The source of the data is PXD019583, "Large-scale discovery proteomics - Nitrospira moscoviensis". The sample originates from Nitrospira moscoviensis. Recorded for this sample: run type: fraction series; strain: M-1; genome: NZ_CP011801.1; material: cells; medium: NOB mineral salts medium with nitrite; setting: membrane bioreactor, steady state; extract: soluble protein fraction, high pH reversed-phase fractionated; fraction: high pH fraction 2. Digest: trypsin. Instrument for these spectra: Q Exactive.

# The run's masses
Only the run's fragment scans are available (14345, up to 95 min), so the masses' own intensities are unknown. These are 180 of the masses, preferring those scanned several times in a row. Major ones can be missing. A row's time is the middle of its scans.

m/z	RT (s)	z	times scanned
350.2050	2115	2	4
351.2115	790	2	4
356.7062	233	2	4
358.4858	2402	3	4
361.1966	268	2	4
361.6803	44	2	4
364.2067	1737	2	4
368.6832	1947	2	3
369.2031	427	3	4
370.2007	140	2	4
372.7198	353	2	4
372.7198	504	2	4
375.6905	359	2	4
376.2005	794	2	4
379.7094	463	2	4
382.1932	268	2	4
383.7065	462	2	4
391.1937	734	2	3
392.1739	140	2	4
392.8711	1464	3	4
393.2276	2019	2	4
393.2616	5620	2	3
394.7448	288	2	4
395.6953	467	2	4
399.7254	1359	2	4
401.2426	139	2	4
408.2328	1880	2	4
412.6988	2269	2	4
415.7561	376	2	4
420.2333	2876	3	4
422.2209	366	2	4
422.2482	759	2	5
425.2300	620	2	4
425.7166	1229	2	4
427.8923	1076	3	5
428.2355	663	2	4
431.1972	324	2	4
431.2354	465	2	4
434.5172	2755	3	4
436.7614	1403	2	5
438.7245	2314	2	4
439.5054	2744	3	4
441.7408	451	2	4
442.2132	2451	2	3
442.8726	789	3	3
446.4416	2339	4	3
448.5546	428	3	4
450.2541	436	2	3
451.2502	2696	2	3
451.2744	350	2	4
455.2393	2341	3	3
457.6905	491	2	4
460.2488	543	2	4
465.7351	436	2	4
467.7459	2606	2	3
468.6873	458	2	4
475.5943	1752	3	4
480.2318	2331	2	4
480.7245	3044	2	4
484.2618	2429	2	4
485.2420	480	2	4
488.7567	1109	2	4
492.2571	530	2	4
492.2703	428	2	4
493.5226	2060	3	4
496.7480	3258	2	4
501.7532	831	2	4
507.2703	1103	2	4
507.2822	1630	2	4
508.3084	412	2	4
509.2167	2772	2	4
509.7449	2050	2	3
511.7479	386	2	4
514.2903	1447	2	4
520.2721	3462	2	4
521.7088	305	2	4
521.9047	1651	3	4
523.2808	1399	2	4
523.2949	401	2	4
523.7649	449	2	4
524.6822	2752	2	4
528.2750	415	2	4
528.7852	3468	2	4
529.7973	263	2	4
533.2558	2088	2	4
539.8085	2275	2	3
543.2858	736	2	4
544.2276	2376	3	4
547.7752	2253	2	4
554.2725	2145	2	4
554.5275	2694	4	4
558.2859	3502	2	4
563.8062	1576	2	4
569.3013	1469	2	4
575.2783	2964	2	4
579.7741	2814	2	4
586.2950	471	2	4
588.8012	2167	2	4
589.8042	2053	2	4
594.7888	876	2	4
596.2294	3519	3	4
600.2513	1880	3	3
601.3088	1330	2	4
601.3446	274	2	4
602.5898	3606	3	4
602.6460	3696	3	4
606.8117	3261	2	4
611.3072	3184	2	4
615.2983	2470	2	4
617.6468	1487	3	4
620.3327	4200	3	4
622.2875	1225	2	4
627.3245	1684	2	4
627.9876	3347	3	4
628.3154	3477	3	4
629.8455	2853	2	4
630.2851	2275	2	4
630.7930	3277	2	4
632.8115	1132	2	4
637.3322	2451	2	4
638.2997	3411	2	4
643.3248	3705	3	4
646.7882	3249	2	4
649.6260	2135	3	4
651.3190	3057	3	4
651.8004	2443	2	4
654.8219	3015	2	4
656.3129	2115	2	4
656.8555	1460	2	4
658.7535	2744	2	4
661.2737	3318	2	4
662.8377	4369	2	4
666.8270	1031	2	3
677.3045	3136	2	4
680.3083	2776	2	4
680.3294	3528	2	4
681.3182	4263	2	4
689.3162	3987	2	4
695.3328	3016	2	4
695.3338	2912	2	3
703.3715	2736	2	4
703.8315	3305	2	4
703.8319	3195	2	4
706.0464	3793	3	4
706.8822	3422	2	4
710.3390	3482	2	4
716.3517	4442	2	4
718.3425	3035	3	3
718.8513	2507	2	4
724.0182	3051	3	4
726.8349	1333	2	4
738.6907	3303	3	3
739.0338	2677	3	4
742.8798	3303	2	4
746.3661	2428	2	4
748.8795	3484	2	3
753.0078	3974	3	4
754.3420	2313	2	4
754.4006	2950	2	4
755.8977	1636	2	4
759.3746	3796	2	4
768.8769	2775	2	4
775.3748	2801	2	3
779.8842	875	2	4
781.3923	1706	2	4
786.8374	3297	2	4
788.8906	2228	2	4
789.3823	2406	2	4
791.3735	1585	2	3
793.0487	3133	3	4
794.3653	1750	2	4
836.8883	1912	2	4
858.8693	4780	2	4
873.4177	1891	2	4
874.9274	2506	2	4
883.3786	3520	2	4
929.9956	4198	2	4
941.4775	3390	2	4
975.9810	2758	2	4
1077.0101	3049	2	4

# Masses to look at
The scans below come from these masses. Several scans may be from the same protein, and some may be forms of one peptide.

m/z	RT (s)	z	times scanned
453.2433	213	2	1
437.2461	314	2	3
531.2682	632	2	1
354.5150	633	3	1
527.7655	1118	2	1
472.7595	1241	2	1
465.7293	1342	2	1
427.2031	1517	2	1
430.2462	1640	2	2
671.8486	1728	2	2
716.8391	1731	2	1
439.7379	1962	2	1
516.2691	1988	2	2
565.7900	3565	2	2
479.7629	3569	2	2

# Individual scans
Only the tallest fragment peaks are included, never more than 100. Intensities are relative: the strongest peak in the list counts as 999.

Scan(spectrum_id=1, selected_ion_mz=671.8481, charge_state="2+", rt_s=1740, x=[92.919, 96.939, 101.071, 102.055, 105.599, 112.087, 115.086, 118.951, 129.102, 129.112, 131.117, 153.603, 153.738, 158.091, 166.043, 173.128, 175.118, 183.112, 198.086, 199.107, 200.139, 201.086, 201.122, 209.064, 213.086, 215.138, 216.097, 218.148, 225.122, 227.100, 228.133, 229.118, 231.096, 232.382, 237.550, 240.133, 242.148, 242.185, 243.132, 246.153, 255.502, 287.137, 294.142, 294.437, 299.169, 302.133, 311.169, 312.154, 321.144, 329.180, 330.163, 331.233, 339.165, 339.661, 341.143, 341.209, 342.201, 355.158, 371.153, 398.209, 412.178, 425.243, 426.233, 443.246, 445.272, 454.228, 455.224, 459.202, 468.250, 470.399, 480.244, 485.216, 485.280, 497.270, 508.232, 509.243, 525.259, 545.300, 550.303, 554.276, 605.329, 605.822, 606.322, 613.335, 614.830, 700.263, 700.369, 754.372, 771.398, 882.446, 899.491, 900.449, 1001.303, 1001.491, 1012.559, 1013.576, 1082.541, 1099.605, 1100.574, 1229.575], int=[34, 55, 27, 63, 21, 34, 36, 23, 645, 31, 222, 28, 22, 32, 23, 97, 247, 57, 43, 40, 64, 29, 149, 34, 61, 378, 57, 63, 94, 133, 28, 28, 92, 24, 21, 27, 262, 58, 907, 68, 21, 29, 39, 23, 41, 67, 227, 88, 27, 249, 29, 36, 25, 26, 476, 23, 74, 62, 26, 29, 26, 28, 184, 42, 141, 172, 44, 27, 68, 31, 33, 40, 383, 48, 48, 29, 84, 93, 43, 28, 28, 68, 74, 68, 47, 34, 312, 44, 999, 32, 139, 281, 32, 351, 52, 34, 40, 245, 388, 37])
Suggested sequence: IEVTEASQPAAAR 99%
Protein: Putative anti-sigma regulatory factor, serine/threonine protein kinase (NITMOv2_2684, A0A0K2GDR4)
Assignments:
y8	771.398
b2	243.132
y11	1100.574
y5	485.280
a2	215.138
y10	1001.491
y7	700.369
y9	900.449
y1	175.118
PAAA internal	311.169
VT internal	201.122
VT-CO internal	173.128
b2-H2O	225.122
TE internal	231.096
EVT-H2O internal	312.154
b3	342.201
y6	613.335
y5-NH3	468.250
y2	246.153
TEA internal	302.133
E immonium	102.055
TE-H2O internal	213.086
SQ internal	216.097
VT-H2O internal	183.112
y8-NH3	754.372
SQ-H2O internal	198.086
b4	443.246
y11-H2O	1082.541
R-NH3 immonium	112.087
y1-NH3	158.091
y9-H2O	882.446
R immonium	129.112
EVT internal	330.163
EA internal	201.086
b5-H2O	554.276
b4-H2O	425.243
EV internal	229.118
Q immonium	101.071
PAA internal	240.133
EVTE internal	459.202
Probably co-isolated: IQSLKPEQIER [z=2] - b2 242.148, b3 329.180, y4 545.300, y7 899.491, y9 1099.605

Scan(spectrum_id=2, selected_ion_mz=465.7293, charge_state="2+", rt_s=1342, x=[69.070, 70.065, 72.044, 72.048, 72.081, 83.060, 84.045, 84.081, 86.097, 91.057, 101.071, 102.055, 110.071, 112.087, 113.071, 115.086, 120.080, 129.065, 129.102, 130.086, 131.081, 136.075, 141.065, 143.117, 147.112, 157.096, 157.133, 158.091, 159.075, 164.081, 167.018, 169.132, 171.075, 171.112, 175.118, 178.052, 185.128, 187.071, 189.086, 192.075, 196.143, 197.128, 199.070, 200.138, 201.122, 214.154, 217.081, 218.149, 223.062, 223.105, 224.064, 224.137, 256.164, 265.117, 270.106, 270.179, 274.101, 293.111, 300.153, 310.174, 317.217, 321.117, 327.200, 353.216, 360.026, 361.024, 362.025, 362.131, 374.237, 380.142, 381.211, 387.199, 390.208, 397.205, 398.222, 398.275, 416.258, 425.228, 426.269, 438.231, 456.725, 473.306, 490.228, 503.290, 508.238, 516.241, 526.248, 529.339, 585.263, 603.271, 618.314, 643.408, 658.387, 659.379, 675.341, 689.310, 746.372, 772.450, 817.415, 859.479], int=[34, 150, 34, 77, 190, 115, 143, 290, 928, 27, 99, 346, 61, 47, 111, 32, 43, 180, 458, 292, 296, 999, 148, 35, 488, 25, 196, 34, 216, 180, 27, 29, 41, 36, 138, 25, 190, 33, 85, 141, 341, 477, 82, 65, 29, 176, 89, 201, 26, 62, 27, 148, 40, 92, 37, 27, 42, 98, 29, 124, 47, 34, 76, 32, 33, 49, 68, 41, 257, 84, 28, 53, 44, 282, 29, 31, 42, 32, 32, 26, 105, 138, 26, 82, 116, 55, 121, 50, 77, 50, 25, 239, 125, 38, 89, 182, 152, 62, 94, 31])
Suggested sequence: QIYESYK 99%
Protein: NAD-dependent epimerase/dehydratase (NITMOv2_3409, A0A0K2GFS2)
Assignments:
Y immonium	136.075
L/I immonium	86.097
y1	147.112
y1-H2O	129.102
E immonium	102.055
y1-NH3	130.086
K-NH3 immonium	84.081
y3	397.205
y5	689.310
a2	214.154
b2-H2O	224.137
E-H2O immonium	84.045
y2	310.174
y4	526.248
y4-H2O	508.238
precursor-H2O^2+	456.725
a1	101.071
YES internal	380.142
b4-H2O	516.241
b3-H2O	387.199
b5-H2O	603.271
YES-H2O internal	362.131
Probably co-isolated: ASEGLVGVAK [z=2] - b2 159.075, y2 218.149, y3 317.217, y4 374.237, y5 473.306, y7 643.408, y8 772.450, y9 859.479

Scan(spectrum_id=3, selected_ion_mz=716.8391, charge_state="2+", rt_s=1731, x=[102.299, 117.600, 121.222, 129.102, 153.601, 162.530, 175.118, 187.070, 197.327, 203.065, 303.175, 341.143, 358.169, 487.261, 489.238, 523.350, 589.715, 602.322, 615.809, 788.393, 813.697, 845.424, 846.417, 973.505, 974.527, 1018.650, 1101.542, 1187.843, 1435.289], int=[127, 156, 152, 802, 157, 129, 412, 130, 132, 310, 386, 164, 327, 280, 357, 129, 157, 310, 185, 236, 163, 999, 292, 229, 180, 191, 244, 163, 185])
Suggested sequence: SDEGAKGWIGEQR 99%
Protein: Uncharacterized protein (NITMOv2_1429, A0A0K2GA59)
Assignments:
y7	845.424
y1	175.118
y2	303.175
y4	489.238
b2	203.065
y5	602.322
y8^2+	487.261
y6	788.393
y8	973.505
y11^2+	615.809
EG internal	187.070

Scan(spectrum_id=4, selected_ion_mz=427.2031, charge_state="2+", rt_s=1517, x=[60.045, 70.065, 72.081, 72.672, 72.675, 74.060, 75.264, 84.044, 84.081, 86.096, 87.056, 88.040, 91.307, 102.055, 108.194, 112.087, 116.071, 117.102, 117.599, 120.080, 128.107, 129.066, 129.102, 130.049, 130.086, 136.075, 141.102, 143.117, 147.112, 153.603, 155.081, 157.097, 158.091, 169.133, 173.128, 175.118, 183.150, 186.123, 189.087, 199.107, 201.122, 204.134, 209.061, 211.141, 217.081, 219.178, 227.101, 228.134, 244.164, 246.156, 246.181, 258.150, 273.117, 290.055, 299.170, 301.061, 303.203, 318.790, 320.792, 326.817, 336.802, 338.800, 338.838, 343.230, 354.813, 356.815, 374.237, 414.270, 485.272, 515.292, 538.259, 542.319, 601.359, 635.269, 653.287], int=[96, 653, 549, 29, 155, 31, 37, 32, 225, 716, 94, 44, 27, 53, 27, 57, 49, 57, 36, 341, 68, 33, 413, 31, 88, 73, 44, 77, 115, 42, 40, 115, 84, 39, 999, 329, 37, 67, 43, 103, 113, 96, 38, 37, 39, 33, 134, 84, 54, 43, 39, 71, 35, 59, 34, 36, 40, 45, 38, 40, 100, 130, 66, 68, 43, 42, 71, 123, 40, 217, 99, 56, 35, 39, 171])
Suggested sequence: unidentified

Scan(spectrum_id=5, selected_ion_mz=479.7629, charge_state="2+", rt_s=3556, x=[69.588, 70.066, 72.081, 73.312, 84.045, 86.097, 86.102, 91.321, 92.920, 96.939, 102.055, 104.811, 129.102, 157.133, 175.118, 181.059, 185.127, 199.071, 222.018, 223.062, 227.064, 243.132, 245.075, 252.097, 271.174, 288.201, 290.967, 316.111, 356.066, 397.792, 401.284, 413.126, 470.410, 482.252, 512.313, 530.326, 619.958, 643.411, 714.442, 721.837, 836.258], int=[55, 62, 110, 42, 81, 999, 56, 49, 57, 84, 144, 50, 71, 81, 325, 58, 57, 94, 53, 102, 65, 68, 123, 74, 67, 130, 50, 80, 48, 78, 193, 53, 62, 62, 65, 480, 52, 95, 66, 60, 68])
Suggested sequence: EDALELLR 99%
Protein: alcohol dehydrogenase (adh, A0A0K2GJZ1)
Assignments:
L/I immonium	86.097
y4	530.326
y1	175.118
y3	401.284
a1	102.055
y2	288.201
b2	245.075
y5	643.411
E-H2O immonium	84.045
AL-CO internal	157.133
b3	316.111
LE internal	243.132
y2-NH3	271.174
y6	714.442
b2-H2O	227.064
y4-H2O	512.313
AL internal	185.127

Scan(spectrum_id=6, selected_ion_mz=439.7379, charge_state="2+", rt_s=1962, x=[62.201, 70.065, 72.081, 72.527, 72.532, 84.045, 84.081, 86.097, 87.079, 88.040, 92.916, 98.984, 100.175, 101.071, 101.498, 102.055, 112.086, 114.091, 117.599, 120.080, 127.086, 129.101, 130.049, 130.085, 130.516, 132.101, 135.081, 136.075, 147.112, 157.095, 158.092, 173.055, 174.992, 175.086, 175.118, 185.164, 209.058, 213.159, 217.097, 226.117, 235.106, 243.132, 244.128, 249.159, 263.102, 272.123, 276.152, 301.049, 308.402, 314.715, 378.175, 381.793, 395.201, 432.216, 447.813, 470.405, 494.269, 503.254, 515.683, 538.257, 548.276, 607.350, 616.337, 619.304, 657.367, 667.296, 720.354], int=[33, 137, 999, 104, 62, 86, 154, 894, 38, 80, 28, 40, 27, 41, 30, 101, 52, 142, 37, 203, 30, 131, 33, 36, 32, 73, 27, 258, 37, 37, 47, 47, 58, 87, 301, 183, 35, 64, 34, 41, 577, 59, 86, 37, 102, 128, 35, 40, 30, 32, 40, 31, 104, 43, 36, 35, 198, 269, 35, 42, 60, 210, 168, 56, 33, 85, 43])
Suggested sequence: DGVIVYGR 95%
Protein: Putative Blue copper protein (Modular protein) (NITMOv2_3829, A0A0K2GGX5)
Assignments:
V immonium	72.081
L/I immonium	86.097
y1	175.118
Y immonium	136.075
y5	607.350
y4	494.269
VI-CO internal	185.164
GV-CO internal	129.101
b3	272.123
y3	395.201
a3	244.128
a1	88.040
VI internal	213.159
R-NH3 immonium	112.086
b2	173.055
y1-NH3	158.092
y3-NH3	378.175
GV internal	157.095

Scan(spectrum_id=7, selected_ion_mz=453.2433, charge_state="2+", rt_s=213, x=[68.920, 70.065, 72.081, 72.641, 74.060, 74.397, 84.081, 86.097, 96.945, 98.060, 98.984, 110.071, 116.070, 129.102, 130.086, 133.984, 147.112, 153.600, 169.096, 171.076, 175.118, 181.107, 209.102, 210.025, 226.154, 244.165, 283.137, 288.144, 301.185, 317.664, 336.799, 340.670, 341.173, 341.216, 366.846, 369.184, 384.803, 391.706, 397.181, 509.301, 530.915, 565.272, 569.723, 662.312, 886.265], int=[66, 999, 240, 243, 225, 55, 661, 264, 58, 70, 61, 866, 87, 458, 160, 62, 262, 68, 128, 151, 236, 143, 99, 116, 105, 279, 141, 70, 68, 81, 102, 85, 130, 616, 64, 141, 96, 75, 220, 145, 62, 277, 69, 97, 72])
Suggested sequence: STAHPAPPK 95%
Protein: Putative Phosphotransferase (NITMOv2_3741, A0A0K2GHM3)
Assignments:
P immonium	70.065
H immonium	110.071
K-NH3 immonium	84.081
y3	341.216
y1-H2O	129.102
y2	244.165
b6	565.272
y1	147.112
T immonium	74.060
b4	397.181
y1-NH3	130.086
b2-H2O	171.076
y5	509.301
AH-CO internal	181.107
b6^2+	283.137
a4	369.184
PA internal	169.096
y2-H2O	226.154
AH internal	209.102
b7	662.312

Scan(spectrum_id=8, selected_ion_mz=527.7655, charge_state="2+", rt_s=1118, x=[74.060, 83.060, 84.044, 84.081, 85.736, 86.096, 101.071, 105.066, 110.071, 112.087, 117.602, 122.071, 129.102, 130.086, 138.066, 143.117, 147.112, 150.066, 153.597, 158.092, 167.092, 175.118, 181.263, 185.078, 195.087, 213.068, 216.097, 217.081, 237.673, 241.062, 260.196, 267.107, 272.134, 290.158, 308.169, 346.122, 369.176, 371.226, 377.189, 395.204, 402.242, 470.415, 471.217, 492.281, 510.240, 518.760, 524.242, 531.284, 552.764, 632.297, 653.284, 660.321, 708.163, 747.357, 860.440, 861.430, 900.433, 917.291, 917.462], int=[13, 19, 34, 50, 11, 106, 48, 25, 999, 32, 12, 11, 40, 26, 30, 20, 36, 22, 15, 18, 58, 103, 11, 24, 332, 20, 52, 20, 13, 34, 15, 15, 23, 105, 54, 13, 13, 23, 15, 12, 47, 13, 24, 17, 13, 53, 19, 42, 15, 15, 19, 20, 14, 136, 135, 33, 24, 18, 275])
Suggested sequence: HGLSEELNR 99%
Protein: Uncharacterized protein (NITMOv2_1320, A0A0K2G9X2)
Assignments:
H immonium	110.071
b2	195.087
y8	917.462
y6	747.357
y7	860.440
L/I immonium	86.096
b3-H2O	290.158
y1	175.118
a2	167.092
b3	308.169
precursor-H2O^2+	518.760
y3	402.242
y4	531.284
E-H2O immonium	84.044
R-NH3 immonium	112.087
y8-NH3	900.433
y2-NH3	272.134
y5	660.321
SE internal	217.081
b5	524.242
b6	653.284
y1-NH3	158.092
b4-H2O	377.189
SEE internal	346.122
b4	395.204

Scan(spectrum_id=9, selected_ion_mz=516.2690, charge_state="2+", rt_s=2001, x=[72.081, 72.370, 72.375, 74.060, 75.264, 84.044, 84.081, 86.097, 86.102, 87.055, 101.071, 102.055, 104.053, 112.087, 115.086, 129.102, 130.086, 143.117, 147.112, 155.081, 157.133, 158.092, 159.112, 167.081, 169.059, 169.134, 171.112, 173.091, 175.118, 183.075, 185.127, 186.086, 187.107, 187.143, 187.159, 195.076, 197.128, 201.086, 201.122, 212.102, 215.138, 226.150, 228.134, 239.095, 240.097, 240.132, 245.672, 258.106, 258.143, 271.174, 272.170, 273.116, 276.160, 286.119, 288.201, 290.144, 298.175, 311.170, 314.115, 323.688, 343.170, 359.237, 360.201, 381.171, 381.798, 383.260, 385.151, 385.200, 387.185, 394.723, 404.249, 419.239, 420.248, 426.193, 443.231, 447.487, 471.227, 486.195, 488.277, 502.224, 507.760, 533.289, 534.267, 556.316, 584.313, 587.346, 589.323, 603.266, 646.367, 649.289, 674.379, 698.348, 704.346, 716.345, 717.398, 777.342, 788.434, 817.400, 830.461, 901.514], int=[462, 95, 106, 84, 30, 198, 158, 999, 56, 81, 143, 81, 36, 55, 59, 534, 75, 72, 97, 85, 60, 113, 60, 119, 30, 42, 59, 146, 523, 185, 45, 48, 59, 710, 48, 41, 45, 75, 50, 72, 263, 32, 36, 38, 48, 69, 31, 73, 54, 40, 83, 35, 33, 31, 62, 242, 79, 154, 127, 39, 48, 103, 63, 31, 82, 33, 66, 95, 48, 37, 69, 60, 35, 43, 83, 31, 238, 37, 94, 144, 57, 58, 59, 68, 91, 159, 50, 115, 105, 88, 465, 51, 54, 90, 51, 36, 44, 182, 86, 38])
Suggested sequence: TLTLTPDDR 99%
Protein: Uncharacterized protein (NITMOv2_1823, A0A0K2GBC2)
Assignments:
L/I immonium	86.097
a2	187.143
y1	175.118
b2	215.138
y2	290.144
y7	817.400
y4	502.224
y5	603.266
y1-NH3	158.092
a1	74.060
b3-H2O	298.175
precursor-NH3^2+	507.760
R-NH3 immonium	112.087
y6-H2O	698.348
b2-H2O	197.128
y2-NH3	273.116

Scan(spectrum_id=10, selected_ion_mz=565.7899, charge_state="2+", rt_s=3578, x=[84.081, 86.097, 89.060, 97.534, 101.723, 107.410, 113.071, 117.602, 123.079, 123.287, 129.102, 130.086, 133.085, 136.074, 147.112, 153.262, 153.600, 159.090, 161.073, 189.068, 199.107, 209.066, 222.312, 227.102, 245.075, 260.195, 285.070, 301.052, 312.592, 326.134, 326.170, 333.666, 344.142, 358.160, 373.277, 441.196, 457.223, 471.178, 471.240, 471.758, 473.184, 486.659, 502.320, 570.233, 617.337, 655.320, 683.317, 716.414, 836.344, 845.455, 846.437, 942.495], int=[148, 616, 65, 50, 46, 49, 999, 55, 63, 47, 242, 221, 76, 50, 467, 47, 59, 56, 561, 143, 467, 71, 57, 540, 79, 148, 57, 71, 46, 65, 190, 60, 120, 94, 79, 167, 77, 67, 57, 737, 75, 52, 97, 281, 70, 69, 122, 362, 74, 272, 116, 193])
Suggested sequence: GMPEVDEIIK 99%
Protein: NAD-dependent epimerase/dehydratase (NITMOv2_3409, A0A0K2GFS2)
Assignments:
y8^2+	471.758
L/I immonium	86.097
a2	161.073
PE internal	227.102
PE-CO internal	199.107
y1	147.112
y6	716.414
PEVDE internal	570.233
y7	845.455
y1-H2O	129.102
y1-NH3	130.086
PEV internal	326.170
PEVD internal	441.196
K-NH3 immonium	84.081
y2	260.195
b2	189.068
PEVDEI internal	683.317
EVD internal	344.142
y4	502.320
DEI internal	358.160
y3	373.277
DE internal	245.075
VDEI internal	457.223
EVDE internal	473.184
EVD-H2O internal	326.134
DEII internal	471.240

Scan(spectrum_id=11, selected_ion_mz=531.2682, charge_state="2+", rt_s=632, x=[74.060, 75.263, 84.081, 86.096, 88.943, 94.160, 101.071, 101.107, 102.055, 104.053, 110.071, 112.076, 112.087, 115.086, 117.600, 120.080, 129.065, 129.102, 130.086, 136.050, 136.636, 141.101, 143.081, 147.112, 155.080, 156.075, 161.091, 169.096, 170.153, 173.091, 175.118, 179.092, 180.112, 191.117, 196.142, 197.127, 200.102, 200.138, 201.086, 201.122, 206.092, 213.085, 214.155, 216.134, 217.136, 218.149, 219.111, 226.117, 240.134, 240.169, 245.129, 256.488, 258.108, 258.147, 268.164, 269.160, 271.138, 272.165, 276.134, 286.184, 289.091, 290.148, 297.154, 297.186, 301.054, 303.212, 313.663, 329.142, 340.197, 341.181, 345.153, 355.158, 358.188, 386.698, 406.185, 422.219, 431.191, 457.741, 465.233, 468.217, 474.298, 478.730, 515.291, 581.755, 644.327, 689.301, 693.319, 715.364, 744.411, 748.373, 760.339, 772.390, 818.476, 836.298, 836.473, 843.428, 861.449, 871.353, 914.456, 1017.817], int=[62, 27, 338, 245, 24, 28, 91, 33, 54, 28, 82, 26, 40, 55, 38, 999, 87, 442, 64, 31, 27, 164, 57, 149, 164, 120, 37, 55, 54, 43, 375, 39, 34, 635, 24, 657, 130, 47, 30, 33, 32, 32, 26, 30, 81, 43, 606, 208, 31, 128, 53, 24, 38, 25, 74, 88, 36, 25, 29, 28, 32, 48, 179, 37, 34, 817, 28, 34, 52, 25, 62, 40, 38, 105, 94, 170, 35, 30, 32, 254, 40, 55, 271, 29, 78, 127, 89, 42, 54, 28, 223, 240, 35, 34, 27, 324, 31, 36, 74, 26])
Suggested sequence: FAAGAEPDKR 99%
Protein: NAD-dependent epimerase/dehydratase (NITMOv2_3409, A0A0K2GFS2)
Assignments:
F immonium	120.080
y2	303.212
a2	191.117
b2	219.111
y1	175.118
K-NH3 immonium	84.081
y8	843.428
y4	515.291
y7	772.390
y8^2+	422.219
AAG internal	200.102
y7^2+	386.698
AG-CO internal	101.071
AG internal	129.065
y5	644.327
y9	914.456
AA internal	143.081
AA-CO internal	115.086
E immonium	102.055
b3	290.148
AE-CO internal	173.091
y6	715.364
R-NH3 immonium	112.087
GAEP internal	355.158
GAE internal	258.108
y6^2+	358.188
AAGA internal	271.138
AGAE internal	329.142
K immonium	101.107
PD internal	213.085
AE internal	201.086
y5-H2O^2+	313.663
y2-NH3	286.184
PDK internal	341.181

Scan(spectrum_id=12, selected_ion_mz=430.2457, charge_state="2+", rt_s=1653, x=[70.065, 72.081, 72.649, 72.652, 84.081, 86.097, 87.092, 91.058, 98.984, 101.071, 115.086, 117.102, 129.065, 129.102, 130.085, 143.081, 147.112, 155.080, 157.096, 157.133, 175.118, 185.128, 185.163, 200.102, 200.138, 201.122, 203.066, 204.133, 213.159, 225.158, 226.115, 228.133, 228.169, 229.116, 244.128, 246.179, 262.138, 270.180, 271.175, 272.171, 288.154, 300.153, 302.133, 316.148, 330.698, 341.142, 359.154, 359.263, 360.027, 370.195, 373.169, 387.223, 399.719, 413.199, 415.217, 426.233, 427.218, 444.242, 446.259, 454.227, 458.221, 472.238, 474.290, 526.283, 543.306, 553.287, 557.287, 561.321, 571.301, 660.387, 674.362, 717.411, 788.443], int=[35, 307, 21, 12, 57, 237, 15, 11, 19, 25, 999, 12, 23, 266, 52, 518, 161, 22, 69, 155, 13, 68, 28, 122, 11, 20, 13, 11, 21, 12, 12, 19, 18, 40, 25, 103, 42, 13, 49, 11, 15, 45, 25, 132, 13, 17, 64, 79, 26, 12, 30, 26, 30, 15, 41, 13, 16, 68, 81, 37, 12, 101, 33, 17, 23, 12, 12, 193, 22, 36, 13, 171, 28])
Suggested sequence: AAGVSDLVK 99%
Protein: Thiazole synthase (thiG, A0A0K2GH65)
Assignments:
a2	115.086
b2	143.081
V immonium	72.081
y1-H2O	129.102
L/I immonium	86.097
y5	561.321
y7	717.411
y1	147.112
SDL internal	316.148
b3	200.102
y2	246.179
y3	359.263
GV internal	157.096
GVSD internal	359.154
K-NH3 immonium	84.081
y1-NH3	130.085
VSDL internal	415.217
DL internal	229.116
y6	660.387
y4	474.290
y8	788.443
LV-CO internal	185.163
AG-CO internal	101.071
VSD internal	302.133
GVS internal	244.128
AG internal	129.065
y5-H2O	543.306
LV internal	213.159
DL-CO internal	201.122
AGV internal	228.133
y2-H2O	228.169
SD internal	203.066
y6^2+	330.698
GVS-H2O internal	226.115

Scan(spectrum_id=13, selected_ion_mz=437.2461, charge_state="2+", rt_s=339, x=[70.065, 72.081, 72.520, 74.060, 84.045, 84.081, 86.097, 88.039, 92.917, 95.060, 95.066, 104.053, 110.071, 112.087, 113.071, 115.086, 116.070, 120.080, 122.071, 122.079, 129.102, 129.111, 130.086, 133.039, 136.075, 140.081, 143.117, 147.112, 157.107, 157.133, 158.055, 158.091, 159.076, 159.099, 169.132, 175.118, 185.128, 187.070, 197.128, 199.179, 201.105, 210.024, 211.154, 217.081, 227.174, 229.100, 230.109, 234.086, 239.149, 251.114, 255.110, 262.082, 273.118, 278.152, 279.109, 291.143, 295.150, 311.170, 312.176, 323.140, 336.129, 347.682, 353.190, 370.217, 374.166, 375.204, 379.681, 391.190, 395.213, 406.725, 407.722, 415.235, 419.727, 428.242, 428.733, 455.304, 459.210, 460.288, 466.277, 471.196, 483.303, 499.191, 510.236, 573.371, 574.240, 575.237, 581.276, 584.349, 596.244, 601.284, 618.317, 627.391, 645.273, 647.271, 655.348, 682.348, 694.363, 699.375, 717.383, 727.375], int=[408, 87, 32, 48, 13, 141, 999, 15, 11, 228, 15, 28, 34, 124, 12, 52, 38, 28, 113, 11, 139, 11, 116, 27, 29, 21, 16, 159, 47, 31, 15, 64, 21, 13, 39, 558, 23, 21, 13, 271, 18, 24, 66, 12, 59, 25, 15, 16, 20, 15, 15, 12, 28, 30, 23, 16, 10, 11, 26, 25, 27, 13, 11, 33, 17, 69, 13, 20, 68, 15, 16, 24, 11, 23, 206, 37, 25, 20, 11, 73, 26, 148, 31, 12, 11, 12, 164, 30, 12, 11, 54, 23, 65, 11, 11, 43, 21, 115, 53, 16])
Suggested sequence: RVNITDR 99%
Protein: Thiazole synthase (thiG, A0A0K2GH65)
Assignments:
L/I immonium	86.097
y1	175.118
precursor-NH3^2+	428.733
R-NH3 immonium	112.087
b6	699.375
V immonium	72.081
y1-NH3	158.091
y5	618.317
y6	717.383
T immonium	74.060
y1-H2O	157.107
b6-NH3	682.348
a4	455.304
b3	370.217
b5	584.349
y2-NH3	273.118
b4	483.303
precursor-H2O^2+	428.242
y3	391.190
b2-NH3	239.149
y3-NH3	374.166
D immonium	88.039
b3-NH3	353.190
a1	129.111
b4-NH3	466.277

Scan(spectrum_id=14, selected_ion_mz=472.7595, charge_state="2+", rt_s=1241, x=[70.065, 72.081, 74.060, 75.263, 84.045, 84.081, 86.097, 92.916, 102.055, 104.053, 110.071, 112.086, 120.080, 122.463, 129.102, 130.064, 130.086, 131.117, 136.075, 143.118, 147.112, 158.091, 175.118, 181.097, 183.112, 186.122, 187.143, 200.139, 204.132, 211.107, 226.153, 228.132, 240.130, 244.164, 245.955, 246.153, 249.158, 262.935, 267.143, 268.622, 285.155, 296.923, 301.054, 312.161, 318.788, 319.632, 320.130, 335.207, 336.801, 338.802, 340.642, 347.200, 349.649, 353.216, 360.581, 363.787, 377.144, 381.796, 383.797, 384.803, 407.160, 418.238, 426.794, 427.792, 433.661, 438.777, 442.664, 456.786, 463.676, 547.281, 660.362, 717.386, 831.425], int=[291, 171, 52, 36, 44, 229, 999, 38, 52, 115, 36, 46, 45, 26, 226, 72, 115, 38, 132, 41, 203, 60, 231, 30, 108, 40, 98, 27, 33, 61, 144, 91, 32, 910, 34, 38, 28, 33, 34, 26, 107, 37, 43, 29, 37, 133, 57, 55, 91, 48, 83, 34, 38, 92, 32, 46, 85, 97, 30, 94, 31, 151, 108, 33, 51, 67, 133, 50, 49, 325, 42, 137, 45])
Suggested sequence: LNGIEATAR 99%
Protein: Response regulatory domain-containing protein (NITMOv2_2748, A0A0K2GDY4)
Assignments:
L/I immonium	86.097
y5	547.281
y1	175.118
y4	418.238
y7	717.386
b3	285.155
b2	228.132
b2-NH3	211.107
y1-NH3	158.091
T immonium	74.060
E immonium	102.055
R-NH3 immonium	112.086
y8	831.425
E-H2O immonium	84.045
y6	660.362
y2	246.153
b3-H2O	267.143
y3	347.200
a2	200.139

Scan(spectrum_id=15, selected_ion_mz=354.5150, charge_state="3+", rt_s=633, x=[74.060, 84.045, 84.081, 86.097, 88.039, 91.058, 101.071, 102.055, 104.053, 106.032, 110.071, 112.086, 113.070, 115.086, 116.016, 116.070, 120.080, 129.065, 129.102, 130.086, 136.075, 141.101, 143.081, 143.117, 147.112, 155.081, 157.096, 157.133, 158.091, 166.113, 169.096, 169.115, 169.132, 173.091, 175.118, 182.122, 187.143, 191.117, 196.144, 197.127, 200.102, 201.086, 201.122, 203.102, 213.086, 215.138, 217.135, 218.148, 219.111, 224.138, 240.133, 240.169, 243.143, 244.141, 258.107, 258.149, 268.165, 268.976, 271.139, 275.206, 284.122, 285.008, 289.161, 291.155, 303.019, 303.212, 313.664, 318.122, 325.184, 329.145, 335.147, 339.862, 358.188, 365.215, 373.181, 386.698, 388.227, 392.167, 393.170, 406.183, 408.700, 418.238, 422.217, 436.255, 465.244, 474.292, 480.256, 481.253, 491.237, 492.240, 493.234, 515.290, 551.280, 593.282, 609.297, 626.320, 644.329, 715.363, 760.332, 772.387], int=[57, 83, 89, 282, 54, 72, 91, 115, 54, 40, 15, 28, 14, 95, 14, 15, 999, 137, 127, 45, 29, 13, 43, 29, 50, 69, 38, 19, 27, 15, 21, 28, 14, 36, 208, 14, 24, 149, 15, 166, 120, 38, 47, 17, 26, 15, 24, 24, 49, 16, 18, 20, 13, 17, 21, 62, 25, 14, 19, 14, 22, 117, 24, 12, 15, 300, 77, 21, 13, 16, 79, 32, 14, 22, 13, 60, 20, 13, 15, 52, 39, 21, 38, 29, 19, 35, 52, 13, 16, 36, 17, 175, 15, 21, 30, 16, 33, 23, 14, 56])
The same neutral mass as scan 11, in a different charge state and at about the same time. Shared peaks include scan 11's y2, y4, y5, y6, y6^2+, y7, y7^2+ and y8^2+.
Suggested sequence: FAAGAEPDKR 99%
Protein: NAD-dependent epimerase/dehydratase (NITMOv2_3409, A0A0K2GFS2)
Assignments:
F immonium	120.080
y2	303.212
y1	175.118
y4	515.290
a2	191.117
AG internal	129.065
AAG internal	200.102
E immonium	102.055
AA-CO internal	115.086
AG-CO internal	101.071
K-NH3 immonium	84.081
E-H2O immonium	84.045
y5-H2O^2+	313.664
y4^2+	258.149
y7^2+	386.698
y7	772.387
D immonium	88.039
b2	219.111
AA internal	143.081
AE internal	201.086
y8^2+	422.217
AE-CO internal	173.091
y5	644.329
R-NH3 immonium	112.086
y1-NH3	158.091
PD internal	213.086
y6	715.363
GAE internal	258.107
y3	418.238
AAGA internal	271.139
AGAE internal	329.145
y5-H2O	626.320
y6^2+	358.188

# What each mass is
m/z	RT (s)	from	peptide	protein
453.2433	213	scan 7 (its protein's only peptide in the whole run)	STAHPAPPK	Putative Phosphotransferase (A0A0K2GHM3) (rests on one peptide)
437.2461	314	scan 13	RVNITDR	thiG
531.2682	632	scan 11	FAAGAEPDKR	NAD-dependent epimerase/dehydratase (A0A0K2GFS2)
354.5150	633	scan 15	FAAGAEPDKR	NAD-dependent epimerase/dehydratase (A0A0K2GFS2)
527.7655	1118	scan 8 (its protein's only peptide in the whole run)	HGLSEELNR	Uncharacterized protein (A0A0K2G9X2) (rests on one peptide)
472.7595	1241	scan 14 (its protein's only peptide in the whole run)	LNGIEATAR	Response regulatory domain-containing protein (A0A0K2GDY4) (rests on one peptide)
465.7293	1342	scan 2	QIYESYK	NAD-dependent epimerase/dehydratase (A0A0K2GFS2)
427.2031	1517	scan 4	unassigned	-
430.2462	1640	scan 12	AAGVSDLVK	thiG
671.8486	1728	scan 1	IEVTEASQPAAAR	Putative anti-sigma regulatory factor, serine/threonine protein kinase (A0A0K2GDR4)
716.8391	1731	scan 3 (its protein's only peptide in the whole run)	SDEGAKGWIGEQR	Uncharacterized protein (A0A0K2GA59) (rests on one peptide)
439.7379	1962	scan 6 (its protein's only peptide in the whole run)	DGVIVYGR	Putative Blue copper protein (Modular protein) (A0A0K2GGX5) (rests on one peptide)
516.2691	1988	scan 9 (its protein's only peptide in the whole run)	TLTLTPDDR	Uncharacterized protein (A0A0K2GBC2) (rests on one peptide)
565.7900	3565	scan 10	GMPEVDEIIK	NAD-dependent epimerase/dehydratase (A0A0K2GFS2)
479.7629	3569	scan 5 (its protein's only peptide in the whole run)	EDALELLR	adh (rests on one peptide)

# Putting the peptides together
- Scans 2, 10, 11 and 15: 3 peptides of NAD-dependent epimerase/dehydratase (NITMOv2_3409, A0A0K2GFS2). These scans cover residues 43-52, 261-270 and 298-304 of its 342 residues.
- Scans 12 and 13: 2 peptides of Thiazole synthase (thiG, A0A0K2GH65). These scans cover residues 48-54 and 92-100 of its 257 residues.